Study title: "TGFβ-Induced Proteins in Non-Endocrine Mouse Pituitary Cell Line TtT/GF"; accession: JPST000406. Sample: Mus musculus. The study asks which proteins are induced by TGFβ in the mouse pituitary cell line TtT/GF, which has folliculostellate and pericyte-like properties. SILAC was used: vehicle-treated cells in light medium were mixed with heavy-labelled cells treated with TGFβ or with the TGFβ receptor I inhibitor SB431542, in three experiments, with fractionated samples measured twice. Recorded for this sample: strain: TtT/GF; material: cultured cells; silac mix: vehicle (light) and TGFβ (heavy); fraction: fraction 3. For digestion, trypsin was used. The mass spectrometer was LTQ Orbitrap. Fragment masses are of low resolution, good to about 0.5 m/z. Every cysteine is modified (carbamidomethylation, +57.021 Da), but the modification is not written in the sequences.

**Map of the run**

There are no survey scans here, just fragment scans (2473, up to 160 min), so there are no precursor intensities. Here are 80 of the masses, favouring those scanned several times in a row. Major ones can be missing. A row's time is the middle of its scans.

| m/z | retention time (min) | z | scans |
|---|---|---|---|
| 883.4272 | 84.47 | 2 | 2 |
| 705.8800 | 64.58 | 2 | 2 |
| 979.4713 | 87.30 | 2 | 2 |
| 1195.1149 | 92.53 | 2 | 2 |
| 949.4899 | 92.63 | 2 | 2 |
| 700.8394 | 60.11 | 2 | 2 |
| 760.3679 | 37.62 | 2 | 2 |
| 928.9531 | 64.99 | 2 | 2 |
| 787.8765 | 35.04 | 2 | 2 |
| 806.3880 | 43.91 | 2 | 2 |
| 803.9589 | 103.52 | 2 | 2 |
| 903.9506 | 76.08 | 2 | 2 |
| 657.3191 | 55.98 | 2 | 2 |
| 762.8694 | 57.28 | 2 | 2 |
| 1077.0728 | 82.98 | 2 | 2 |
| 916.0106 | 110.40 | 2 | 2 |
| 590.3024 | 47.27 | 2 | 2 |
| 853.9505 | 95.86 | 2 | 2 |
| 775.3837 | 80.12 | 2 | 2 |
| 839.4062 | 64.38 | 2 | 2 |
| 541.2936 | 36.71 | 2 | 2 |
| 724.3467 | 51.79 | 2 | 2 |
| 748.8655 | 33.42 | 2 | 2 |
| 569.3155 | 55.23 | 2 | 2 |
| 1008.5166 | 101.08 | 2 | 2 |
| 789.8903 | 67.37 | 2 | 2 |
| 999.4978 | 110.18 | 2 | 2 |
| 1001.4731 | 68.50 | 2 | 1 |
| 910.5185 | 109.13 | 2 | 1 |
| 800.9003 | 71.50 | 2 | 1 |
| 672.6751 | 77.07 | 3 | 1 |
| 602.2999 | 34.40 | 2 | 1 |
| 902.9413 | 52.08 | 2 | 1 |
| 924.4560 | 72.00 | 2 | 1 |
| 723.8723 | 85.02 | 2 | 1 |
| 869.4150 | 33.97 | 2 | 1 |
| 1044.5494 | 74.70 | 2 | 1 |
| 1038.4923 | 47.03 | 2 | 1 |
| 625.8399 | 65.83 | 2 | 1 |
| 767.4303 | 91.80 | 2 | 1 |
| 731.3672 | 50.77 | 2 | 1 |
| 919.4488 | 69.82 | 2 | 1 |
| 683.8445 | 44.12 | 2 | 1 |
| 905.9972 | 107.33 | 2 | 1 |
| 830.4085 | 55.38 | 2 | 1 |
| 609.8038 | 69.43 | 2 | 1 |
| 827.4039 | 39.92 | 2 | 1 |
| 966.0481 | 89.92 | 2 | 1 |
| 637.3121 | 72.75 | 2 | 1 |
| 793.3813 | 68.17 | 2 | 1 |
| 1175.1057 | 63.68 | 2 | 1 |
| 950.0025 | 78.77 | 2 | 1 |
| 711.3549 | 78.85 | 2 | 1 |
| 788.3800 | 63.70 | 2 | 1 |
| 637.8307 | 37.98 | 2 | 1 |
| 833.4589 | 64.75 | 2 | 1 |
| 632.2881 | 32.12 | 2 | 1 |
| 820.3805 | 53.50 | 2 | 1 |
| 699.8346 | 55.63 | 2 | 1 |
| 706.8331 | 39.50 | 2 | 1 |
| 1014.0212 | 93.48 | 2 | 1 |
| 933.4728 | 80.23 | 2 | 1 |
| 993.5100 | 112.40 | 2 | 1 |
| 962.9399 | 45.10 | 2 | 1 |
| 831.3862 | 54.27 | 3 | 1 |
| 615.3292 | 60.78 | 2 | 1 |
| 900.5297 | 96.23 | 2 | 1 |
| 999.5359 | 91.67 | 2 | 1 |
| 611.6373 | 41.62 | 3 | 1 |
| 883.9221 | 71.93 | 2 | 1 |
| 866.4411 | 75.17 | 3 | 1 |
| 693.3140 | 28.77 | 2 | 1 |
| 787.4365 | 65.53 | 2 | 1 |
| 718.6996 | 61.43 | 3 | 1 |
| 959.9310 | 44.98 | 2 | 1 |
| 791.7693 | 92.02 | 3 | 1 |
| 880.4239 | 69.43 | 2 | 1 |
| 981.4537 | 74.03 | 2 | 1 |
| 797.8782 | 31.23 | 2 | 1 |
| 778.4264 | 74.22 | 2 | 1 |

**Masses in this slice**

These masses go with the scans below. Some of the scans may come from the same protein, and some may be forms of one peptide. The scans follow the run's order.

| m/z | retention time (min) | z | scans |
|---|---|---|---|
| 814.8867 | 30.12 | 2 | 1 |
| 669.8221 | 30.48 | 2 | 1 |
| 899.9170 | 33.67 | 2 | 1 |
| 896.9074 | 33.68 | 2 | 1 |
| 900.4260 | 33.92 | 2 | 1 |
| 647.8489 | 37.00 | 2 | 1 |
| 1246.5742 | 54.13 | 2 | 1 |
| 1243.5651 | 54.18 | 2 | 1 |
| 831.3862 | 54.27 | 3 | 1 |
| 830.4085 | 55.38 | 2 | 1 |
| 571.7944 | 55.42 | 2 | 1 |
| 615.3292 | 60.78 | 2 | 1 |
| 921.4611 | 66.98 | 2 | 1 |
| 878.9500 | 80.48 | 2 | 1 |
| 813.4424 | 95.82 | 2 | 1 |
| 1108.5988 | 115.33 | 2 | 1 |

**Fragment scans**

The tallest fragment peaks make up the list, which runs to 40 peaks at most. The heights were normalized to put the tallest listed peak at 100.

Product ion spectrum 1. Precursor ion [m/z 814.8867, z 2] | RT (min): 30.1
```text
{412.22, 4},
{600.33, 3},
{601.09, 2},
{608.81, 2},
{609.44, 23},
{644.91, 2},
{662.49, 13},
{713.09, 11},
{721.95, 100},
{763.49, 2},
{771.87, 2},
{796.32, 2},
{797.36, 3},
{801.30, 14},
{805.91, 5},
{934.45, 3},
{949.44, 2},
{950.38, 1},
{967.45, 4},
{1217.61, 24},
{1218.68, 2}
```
Top candidate: GEPGAPGENGTPGQAGAR[Label:13C(6)]
Certainty: 90%
From: Collagen alpha-2(I) chain (Col1a2, Q01149)
What each peak is: 721.95 [y16++] | 1217.61 [y13+] | 609.44 [y13++] | 662.49 [y7+] | 713.09 [y16-H2O++] | 805.91 [prec-H2O++] | 412.22 [b5+] | 967.45 [b11+] | 600.33 [y13-H2O++] | 934.45 [y10+] | 1218.68 [y13+ iso1] | 949.44 [b11-H2O+] | 763.49 [y8+]

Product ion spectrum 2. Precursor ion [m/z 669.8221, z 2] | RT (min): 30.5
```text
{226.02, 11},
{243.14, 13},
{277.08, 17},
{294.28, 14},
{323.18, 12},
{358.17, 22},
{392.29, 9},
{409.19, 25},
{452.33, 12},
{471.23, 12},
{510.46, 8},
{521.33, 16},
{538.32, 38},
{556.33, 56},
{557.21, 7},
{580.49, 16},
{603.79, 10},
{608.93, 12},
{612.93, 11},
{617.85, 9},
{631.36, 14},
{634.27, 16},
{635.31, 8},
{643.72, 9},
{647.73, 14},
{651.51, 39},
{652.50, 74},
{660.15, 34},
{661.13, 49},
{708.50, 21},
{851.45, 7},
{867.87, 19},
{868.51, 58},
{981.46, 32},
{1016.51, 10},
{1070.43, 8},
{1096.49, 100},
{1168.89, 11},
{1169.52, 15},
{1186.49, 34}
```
Top candidate: NQDLCQQEAVK[Label:13C(6)]
Certainty: 99%
From: Protein disulfide-isomerase A5 (Pdia5, Q921X9)
What each peak is: 1096.49 [y9+] | 868.51 [y7+] | 661.13 [prec-H2O++] | 1186.49 [b10+] | 981.46 [y8+] | 358.17 [b3+] | 708.50 [y6+] | 580.49 [y5+] | 1169.52 [b10-NH3+] | 631.36 [b5+] | 243.14 [b2+] | 452.33 [y4+] | 471.23 [b4+] | 323.18 [y3+] | 226.02 [b2-NH3+] | 612.93 [y10++] | 1016.51 [b8+] | 1070.43 [b9-NH3+] | 851.45 [y7-NH3+]

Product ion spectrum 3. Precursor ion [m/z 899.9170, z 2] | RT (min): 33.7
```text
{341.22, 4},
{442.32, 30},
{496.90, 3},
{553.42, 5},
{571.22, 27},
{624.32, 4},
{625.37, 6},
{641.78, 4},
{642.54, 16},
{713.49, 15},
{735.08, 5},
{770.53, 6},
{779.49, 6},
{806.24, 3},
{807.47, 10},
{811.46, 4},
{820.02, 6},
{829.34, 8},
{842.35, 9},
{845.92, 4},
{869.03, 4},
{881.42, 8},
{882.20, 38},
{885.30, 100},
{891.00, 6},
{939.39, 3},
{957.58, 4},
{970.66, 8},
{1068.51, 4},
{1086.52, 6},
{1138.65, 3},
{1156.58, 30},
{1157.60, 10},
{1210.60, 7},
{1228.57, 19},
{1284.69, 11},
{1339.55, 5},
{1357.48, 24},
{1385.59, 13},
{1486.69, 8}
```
Top candidate: AAVATTQGEQEAAETCR[Label:13C(6)]
Certainty: 99%
From: Nucleolar complex protein 2 homolog (Noc2l, Q9WV70)
What each peak is: 1156.58 [y10+] | 442.32 [y3+] | 571.22 [y4+] | 1357.48 [b14+] | 1228.57 [b13+] | 642.54 [y5+] | 713.49 [y6+] | 1385.59 [y12+] | 1284.69 [y11+] | 842.35 [y7+] | 829.34 [b9+] | 1486.69 [y13+] | 970.66 [y8+] | 1210.60 [b13-H2O+] | 891.00 [prec-H2O++] | 1086.52 [b11+] | 770.53 [y14-H2O++] | 779.49 [y14++] | 820.02 [y15-H2O++] | 1339.55 [b14-H2O+] | 553.42 [y4-H2O+] | 735.08 [y13-H2O++] | 957.58 [b10+] | 1068.51 [b11-H2O+] | 624.32 [y5-H2O+] | 341.22 [y2+] | 811.46 [b9-H2O+] | 939.39 [b10-H2O+] | 1138.65 [y10-H2O+]

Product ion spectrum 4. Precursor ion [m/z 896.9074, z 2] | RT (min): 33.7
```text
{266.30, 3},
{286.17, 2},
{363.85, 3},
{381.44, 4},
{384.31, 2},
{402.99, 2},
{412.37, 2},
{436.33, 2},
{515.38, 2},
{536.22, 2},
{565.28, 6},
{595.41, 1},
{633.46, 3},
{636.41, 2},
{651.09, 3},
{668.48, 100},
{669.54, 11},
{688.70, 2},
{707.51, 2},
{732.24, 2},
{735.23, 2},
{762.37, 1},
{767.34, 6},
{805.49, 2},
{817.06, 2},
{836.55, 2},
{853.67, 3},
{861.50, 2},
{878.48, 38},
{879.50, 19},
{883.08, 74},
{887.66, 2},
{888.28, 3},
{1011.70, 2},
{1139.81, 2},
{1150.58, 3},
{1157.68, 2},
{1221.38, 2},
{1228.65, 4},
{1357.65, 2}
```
Compared with scan 3, the neutral mass is about 6.02 Da lighter. Shared peaks include that scan's b13+. Shifted by that mass: that scan's y3+ to 436.33, y4+ to 565.28, y5+ to 636.41, y10+ to 1150.58.
Top candidate: AAVATTQGEQEAAETCR
Certainty: 90%
From: Nucleolar complex protein 2 homolog (Noc2l, Q9WV70)
What each peak is: 767.34 [y14-H2O++] | 565.28 [y4+] | 1228.65 [b13+] | 1150.58 [y10+] | 515.38 [b6+] | 1157.68 [b12+] | 436.33 [y3+] | 636.41 [y5+]

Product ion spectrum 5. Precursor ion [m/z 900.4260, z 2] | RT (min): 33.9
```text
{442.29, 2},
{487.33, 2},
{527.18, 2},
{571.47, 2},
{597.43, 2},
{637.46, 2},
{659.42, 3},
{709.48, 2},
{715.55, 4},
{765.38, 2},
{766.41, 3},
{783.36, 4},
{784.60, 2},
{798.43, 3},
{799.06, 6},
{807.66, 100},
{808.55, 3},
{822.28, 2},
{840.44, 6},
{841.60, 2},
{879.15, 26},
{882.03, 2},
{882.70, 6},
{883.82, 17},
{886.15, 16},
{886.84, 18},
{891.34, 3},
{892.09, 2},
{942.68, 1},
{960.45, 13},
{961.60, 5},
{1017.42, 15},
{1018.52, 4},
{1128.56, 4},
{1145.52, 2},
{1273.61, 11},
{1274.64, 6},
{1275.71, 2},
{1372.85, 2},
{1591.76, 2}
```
Top candidate: GEPGSVGAQGPPGPSGEEGK[Label:13C(6)]
Certainty: 90%
From: Collagen alpha-2(I) chain (Col1a2, Q01149)
What each peak is: 807.66 [y18++] | 1017.42 [y11+ or b12-NH3+] | 960.45 [y10+] | 1273.61 [y14+] | 1274.64 [y14+ iso1] | 840.44 [b10+] | 961.60 [y10+ iso1] | 783.36 [b9+] | 1128.56 [y12-NH3+] | 798.43 [y18-H2O++] | 891.34 [prec-H2O++] | 822.28 [b10-H2O+] | 709.48 [y7+] | 765.38 [b9-H2O+] | 841.60 [b10+ iso1]

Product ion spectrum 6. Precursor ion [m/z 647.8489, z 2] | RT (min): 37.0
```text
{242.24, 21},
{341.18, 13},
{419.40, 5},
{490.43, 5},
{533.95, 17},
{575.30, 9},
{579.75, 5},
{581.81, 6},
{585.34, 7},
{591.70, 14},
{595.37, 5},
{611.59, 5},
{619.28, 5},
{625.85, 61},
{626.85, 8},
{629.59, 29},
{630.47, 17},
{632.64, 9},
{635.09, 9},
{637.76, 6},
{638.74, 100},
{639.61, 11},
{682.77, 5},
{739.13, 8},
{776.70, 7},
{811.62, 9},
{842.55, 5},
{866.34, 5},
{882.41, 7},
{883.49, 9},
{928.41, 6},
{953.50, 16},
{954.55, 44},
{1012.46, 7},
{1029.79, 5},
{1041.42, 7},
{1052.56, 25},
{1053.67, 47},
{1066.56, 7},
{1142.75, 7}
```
Top candidate: LQVSQQEDITK[Label:13C(6)]
Certainty: 99%
From: Inositol monophosphatase 1 (Impa1, O55023)
What each peak is: 638.74 [prec-H2O++] | 1053.67 [y9+] | 954.55 [y8+] | 242.24 [b2+] | 591.70 [y10++] | 341.18 [b3+] | 1142.75 [b10+] | 1041.42 [b9+] | 928.41 [b8+] | 611.59 [y5+]

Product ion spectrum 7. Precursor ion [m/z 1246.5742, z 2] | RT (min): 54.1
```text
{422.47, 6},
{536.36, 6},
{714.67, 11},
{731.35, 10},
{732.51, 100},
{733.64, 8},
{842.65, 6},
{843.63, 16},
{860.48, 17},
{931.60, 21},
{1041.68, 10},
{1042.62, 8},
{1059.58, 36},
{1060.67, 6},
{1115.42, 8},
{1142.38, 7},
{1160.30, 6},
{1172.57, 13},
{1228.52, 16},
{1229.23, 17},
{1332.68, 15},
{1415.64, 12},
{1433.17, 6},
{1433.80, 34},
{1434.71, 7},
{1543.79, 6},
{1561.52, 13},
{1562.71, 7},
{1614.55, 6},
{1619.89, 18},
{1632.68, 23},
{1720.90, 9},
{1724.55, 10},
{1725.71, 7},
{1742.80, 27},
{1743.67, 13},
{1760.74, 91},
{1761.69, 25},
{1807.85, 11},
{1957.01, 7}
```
Top candidate: VYCDFSTGETCIQAQPVNTPAK[Label:13C(6)]
Certainty: 99%
From: Collagen alpha-2(I) chain (Col1a2, Q01149)
What each peak is: 732.51 [y7+] | 1760.74 [b15+] | 1059.58 [y10+] | 1433.80 [y13+] | 1742.80 [b15-H2O+] | 1761.69 [b15+ iso1] | 1632.68 [b14+] | 931.60 [y9+] | 1619.89 [y15+] | 860.48 [y8+] | 843.63 [y8-NH3+] | 1332.68 [y12+] | 1561.52 [b13+] | 1172.57 [y11+] | 1415.64 [b12-H2O+] | 1807.85 [y17+] | 1041.68 [y10-H2O+] | 1720.90 [y16+] | 733.64 [y7+ iso1] | 1115.42 [y20++] | 1142.38 [b10-H2O+] | 1957.01 [b17+] | 1434.71 [y13+ iso1] | 1060.67 [y10+ iso1] | 536.36 [y5+] | 842.65 [y8-H2O+] | 1614.55 [b14-H2O+] | 1543.79 [b13-H2O+] | 1160.30 [b10+] | 422.47 [y4+]

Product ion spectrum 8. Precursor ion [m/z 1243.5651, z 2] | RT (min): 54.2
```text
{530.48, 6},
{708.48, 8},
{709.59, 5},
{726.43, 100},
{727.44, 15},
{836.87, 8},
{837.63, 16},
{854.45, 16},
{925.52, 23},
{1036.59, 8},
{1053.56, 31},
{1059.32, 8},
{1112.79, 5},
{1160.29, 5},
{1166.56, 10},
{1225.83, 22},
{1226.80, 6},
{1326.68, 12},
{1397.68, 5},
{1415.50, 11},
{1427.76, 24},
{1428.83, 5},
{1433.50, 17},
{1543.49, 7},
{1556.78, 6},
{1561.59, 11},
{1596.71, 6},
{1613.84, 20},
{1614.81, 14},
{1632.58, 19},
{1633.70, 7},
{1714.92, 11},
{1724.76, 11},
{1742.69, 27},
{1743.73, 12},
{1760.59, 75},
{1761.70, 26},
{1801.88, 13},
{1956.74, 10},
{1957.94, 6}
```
Compared with scan 7, the neutral mass is about 6.02 Da lighter. The peaks in common include scan 7's b10+, b13+, b14+, b15+ and b17+. Moved by the same mass: scan 7's y5+ to 530.48, y7+ to 726.43, y8+ to 854.45, y9+ to 925.52, y10+ to 1053.56.
Top candidate: VYCDFSTGETCIQAQPVNTPAK
Certainty: 99%
From: Collagen alpha-2(I) chain (Col1a2, Q01149)
What each peak is: 726.43 [y7+] | 1760.59 [b15+] | 1053.56 [y10+] | 1742.69 [b15-H2O+] | 1761.70 [b15+ iso1] | 1427.76 [y13+] | 925.52 [y9+] | 1613.84 [y15+] | 1632.58 [b14+] | 1433.50 [b12+] | 854.45 [y8+] | 727.44 [y7+ iso1] | 1614.81 [y15+ iso1] | 1801.88 [y17+] | 1326.68 [y12+] | 1561.59 [b13+] | 1415.50 [b12-H2O+] | 1714.92 [y16+] | 1166.56 [y11+] | 1956.74 [b17+] | 708.48 [y7-H2O+] | 1059.32 [b9+] | 1036.59 [y10-NH3+] | 1543.49 [b13-H2O+] | 1633.70 [b14+ iso1] | 1556.78 [y14+] | 530.48 [y5+] | 1957.94 [b17+ iso1] | 1596.71 [y15-NH3+] | 1160.29 [b10+] | 1428.83 [y13+ iso1] | 1112.79 [y20++]

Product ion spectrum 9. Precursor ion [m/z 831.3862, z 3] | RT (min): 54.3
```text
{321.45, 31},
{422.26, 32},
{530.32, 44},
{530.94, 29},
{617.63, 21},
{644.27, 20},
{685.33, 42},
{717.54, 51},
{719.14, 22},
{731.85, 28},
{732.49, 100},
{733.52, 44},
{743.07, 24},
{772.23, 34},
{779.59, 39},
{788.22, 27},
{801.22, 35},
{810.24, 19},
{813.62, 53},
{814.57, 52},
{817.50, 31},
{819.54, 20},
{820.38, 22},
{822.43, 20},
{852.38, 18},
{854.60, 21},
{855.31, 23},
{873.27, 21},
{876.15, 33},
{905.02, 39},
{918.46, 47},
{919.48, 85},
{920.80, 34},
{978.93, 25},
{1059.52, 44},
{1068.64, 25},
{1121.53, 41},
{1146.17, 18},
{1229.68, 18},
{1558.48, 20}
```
Top candidate: VYCDFSTGETCIQAQPVNTPAK[Label:13C(6)]
Certainty: 90%
From: Collagen alpha-2(I) chain (Col1a2, Q01149)
What each peak is: 732.49 [y7+] | 717.54 [y13++ or b12++] | 733.52 [y7+ iso1] | 530.32 [y10++ or b9++] | 1059.52 [y10+ or b9+] | 685.33 [b5+] | 772.23 [b6+] | 422.26 [y4+] | 321.45 [y3+] | 978.93 [b17++] | 855.31 [b7-H2O+] | 873.27 [b7+] | 810.24 [y15++] | 852.38 [y16-H2O++ or y16-NH3++]

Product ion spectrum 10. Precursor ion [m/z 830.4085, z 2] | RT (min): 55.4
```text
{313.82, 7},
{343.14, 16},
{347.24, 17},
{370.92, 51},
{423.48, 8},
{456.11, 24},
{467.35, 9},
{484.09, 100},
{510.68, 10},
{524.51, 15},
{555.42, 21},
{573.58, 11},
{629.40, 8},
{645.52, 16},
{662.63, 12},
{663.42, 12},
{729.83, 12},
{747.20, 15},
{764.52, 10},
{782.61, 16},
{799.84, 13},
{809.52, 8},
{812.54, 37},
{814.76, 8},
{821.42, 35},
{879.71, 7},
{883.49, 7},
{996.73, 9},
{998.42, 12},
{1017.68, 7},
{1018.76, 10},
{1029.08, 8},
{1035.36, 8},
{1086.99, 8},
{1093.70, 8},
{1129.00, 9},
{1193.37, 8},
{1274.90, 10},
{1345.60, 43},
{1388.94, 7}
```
Top candidate: NSIAYLDEETGSLNK[Label:13C(6)]
Certainty: 99%
From: Collagen alpha-2(I) chain (Col1a2, Q01149)
What each peak is: 1345.60 [y12+] | 821.42 [prec-H2O++] | 645.52 [b6-NH3+] | 524.51 [y5+] | 662.63 [b6+] | 998.42 [y9+] | 1274.90 [y11+] | 467.35 [y4+] | 1035.36 [b9+] | 1093.70 [y10-H2O+] | 1017.68 [b9-H2O+] | 883.49 [y8+]

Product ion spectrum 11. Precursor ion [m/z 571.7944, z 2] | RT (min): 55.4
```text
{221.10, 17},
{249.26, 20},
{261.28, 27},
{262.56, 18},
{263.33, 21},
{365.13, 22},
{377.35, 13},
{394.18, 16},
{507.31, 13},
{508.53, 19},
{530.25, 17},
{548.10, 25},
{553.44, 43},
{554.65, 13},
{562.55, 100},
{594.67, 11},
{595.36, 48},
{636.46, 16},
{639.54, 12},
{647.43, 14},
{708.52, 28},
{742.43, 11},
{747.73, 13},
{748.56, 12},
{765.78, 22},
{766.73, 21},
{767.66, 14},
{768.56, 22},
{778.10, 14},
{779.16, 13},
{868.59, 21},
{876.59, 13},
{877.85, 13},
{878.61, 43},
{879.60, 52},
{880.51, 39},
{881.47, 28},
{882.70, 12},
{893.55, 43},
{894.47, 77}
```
Top candidate: TFDAIVMDPK[Label:13C(6)]
Certainty: 99%
From: Protein disulfide-isomerase A4 (Pdia4, P08003)
What each peak is: 562.55 [prec-H2O++] | 894.47 [y8+] | 595.36 [y5+] | 893.55 [b8+] | 708.52 [y6+] | 365.13 [y3+] | 249.26 [b2+] | 530.25 [b5-H2O+] | 221.10 [a2+] | 647.43 [b6+]

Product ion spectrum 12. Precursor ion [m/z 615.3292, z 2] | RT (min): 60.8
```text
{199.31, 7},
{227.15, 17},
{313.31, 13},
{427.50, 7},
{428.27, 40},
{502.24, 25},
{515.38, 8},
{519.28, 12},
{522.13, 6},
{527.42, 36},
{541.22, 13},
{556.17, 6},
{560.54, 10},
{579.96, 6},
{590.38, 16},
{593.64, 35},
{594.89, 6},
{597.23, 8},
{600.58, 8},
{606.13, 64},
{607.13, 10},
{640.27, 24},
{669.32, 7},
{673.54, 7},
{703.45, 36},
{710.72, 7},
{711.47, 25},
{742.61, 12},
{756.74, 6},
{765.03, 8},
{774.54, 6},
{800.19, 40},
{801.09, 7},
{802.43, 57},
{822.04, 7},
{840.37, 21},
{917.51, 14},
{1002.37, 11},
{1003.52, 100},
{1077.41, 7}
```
Top candidate: LLYEALVDCK[Label:13C(6)]
Certainty: 99%
From: Eukaryotic translation initiation factor 3 subunit M (Eif3m, Q99JX4)
What each peak is: 1003.52 [y8+] | 606.13 [prec-H2O++] | 802.43 [b7+] | 428.27 [y3+] | 527.42 [y4+] | 703.45 [b6+] | 502.24 [y8++ or b4-NH3+] | 711.47 [y6+] | 640.27 [y5+] | 840.37 [y7+] | 227.15 [b2+] | 590.38 [b5+] | 917.51 [b8+] | 313.31 [y2+] | 519.28 [b4+] | 199.31 [a2+] | 1077.41 [b9+] | 774.54 [a7+]

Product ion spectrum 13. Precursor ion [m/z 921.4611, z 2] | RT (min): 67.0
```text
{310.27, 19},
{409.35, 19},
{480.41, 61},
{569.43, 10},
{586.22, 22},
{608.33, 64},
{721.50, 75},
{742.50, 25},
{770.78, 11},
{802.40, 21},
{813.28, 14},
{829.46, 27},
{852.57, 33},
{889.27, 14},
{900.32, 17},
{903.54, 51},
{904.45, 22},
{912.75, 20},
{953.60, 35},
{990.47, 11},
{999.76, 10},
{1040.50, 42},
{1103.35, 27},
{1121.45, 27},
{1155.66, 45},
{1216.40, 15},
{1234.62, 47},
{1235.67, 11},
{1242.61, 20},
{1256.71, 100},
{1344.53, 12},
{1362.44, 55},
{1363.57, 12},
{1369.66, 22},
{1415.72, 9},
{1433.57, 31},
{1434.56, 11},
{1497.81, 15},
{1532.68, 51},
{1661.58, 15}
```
Top candidate: ALCQITDSTMLQAVER[Label:13C(6)]
Certainty: 99%
From: Coatomer subunit gamma-1 (Copg1, Q9QZE5)
What each peak is: 1256.71 [y11+] | 721.50 [y6+] | 608.33 [y5+] | 480.41 [y4+] | 1362.44 [b12+] | 1532.68 [b14+] | 1234.62 [b11+] | 1155.66 [y10+] | 1040.50 [y9+] | 953.60 [y8+] | 852.57 [y7+] | 1433.57 [b13+] | 1121.45 [b10+] | 1103.35 [b10-H2O+] | 829.46 [y14++] | 1369.66 [y12+] | 586.22 [b5+] | 802.40 [b7+] | 912.75 [prec-H2O++] | 409.35 [y3+] | 310.27 [y2+] | 1216.40 [b11-H2O+] | 1497.81 [y13+] | 1661.58 [b15+] | 889.27 [b8+] | 1344.53 [b12-H2O+] | 1363.57 [b12+ iso1] | 1235.67 [b11+ iso1] | 1434.56 [b13+ iso1] | 990.47 [b9+] | 569.43 [b5-NH3+ or y10-H2O++] | 1415.72 [b13-H2O+]

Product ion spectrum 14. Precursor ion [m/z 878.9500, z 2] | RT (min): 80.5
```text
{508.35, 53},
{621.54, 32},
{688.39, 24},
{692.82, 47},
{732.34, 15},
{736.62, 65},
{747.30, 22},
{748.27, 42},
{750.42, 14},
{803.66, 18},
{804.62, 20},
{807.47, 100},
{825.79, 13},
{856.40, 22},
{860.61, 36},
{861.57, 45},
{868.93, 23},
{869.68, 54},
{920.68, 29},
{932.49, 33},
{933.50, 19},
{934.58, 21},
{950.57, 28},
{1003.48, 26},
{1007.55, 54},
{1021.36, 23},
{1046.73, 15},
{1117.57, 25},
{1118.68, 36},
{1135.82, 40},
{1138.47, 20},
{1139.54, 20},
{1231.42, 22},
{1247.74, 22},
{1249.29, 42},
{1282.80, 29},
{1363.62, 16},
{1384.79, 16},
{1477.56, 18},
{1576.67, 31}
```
Top candidate: MTELFQSLADLNNVR[Label:13C(6)]
Certainty: 99%
From: Utrophin (Utrn, E9Q6R7)
What each peak is: 807.47 [y7+] | 736.62 [y6+] | 1007.55 [y9+] | 869.68 [prec-H2O++] | 508.35 [y4+] | 1135.82 [y10+] | 1118.68 [b10-H2O+ or y10-NH3+] | 932.49 [b8-H2O+] | 621.54 [y5+] | 1576.67 [b14+] | 920.68 [y8+] | 1282.80 [y11+] | 950.57 [b8+] | 1003.48 [b9-H2O+] | 1117.57 [y10-H2O+] | 1021.36 [b9+] | 804.62 [y14-H2O++] | 1477.56 [b13+] | 1363.62 [b12+] | 732.34 [b6-H2O+] | 750.42 [b6+]

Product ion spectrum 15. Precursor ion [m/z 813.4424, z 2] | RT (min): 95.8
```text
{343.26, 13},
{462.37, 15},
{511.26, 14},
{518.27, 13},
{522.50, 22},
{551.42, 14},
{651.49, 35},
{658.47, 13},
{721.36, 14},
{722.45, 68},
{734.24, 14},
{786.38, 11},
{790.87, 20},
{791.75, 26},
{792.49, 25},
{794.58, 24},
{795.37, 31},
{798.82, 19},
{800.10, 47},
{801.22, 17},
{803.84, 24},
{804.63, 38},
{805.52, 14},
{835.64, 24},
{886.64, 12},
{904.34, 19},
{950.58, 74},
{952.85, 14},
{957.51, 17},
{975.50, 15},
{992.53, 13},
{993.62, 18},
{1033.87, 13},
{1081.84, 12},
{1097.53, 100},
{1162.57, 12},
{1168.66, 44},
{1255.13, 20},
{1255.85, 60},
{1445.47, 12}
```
Top candidate: LSGLSAFDIAEELVR[Label:13C(6)]
Certainty: 99%
From: Methyl-CpG-binding domain protein 3 (Mbd3, Q9Z2D8)
What each peak is: 1097.53 [y9+] | 950.58 [y8+] | 722.45 [y6+] | 1255.85 [y11+] | 1168.66 [y10+] | 804.63 [prec-H2O++] | 651.49 [y5+] | 835.64 [y7+] | 522.50 [y4+] | 904.34 [b9+] | 957.51 [b10-H2O+] | 975.50 [b10+] | 511.26 [b6-H2O+] | 343.26 [a4+] | 658.47 [b7-H2O+] | 886.64 [b9-H2O+]

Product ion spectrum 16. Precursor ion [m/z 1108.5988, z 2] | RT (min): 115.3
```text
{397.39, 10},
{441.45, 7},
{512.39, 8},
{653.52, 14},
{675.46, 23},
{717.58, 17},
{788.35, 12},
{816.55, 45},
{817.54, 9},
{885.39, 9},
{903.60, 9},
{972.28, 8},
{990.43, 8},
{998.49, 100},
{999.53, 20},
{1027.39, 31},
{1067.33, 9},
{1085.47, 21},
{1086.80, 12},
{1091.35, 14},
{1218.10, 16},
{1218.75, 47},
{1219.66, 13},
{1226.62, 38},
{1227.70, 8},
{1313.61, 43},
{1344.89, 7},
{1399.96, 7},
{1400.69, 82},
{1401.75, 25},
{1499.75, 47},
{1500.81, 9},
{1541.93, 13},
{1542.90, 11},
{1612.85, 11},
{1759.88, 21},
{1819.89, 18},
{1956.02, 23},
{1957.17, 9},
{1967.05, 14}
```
Top candidate: YPPVFLVSSLDPLLYDFPK[Label:13C(6)]
Certainty: 99%
From: Immunity-related GTPase family M protein 1 (Irgm1, Q60766)
What each peak is: 998.49 [y8+] | 1400.69 [y12+] | 1499.75 [y13+] | 1218.75 [b11+] | 816.55 [b7+] | 1313.61 [y11+] | 1226.62 [y10+] | 1027.39 [y18++] | 1401.75 [y12+ iso1] | 675.46 [y5+] | 1956.02 [y17+] | 1759.88 [y15+] | 1085.47 [b10-H2O+] | 999.53 [y8+ iso1] | 1819.89 [b16+] | 1967.05 [b17+] | 1219.66 [b11+ iso1] | 1541.93 [b14+] | 788.35 [y6+] | 1612.85 [y14+] | 1542.90 [b14+ iso1] | 397.39 [y3+] | 1500.81 [y13+ iso1] | 903.60 [b8+] | 1957.17 [y17+ iso1] | 817.54 [b7+ iso1] | 885.39 [b8-H2O+] | 1227.70 [y10+ iso1] | 972.28 [b9-H2O+] | 990.43 [b9+] | 512.39 [y4+]

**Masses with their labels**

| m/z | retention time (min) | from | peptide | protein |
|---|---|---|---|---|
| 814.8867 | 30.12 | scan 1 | GEPGAPGENGTPGQAGAR[Label:13C(6)] | Col1a2 |
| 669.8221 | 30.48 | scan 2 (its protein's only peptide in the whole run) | NQDLCQQEAVK[Label:13C(6)] | Pdia5 (rests on one peptide) |
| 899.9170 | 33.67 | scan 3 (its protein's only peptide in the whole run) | AAVATTQGEQEAAETCR[Label:13C(6)] | Noc2l (rests on one peptide) |
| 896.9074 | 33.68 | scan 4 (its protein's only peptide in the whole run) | AAVATTQGEQEAAETCR | Noc2l (rests on one peptide) |
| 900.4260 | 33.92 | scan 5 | GEPGSVGAQGPPGPSGEEGK[Label:13C(6)] | Col1a2 |
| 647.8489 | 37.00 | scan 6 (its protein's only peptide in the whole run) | LQVSQQEDITK[Label:13C(6)] | Impa1 (rests on one peptide) |
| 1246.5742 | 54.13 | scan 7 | VYCDFSTGETCIQAQPVNTPAK[Label:13C(6)] | Col1a2 |
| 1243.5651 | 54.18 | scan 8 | VYCDFSTGETCIQAQPVNTPAK | Col1a2 |
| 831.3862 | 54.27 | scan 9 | VYCDFSTGETCIQAQPVNTPAK[Label:13C(6)] | Col1a2 |
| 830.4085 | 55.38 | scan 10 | NSIAYLDEETGSLNK[Label:13C(6)] | Col1a2 |
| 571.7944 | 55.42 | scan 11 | TFDAIVMDPK[Label:13C(6)] | Pdia4 |
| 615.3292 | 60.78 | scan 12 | LLYEALVDCK[Label:13C(6)] | Eif3m |
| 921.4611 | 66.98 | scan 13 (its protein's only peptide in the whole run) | ALCQITDSTMLQAVER[Label:13C(6)] | Copg1 (rests on one peptide) |
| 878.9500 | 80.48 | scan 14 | MTELFQSLADLNNVR[Label:13C(6)] | Utrn |
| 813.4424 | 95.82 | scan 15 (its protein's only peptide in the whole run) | LSGLSAFDIAEELVR[Label:13C(6)] | Mbd3 (rests on one peptide) |
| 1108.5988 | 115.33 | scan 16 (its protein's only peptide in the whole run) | YPPVFLVSSLDPLLYDFPK[Label:13C(6)] | Irgm1 (rests on one peptide) |

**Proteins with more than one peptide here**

- Scans 1, 5, 7, 8, 9 and 10: 4 peptides of Collagen alpha-2(I) chain (Col1a2, Q01149). These scans cover residues 205-222, 367-386, 1199-1220 and 1280-1294 of its 1372 residues.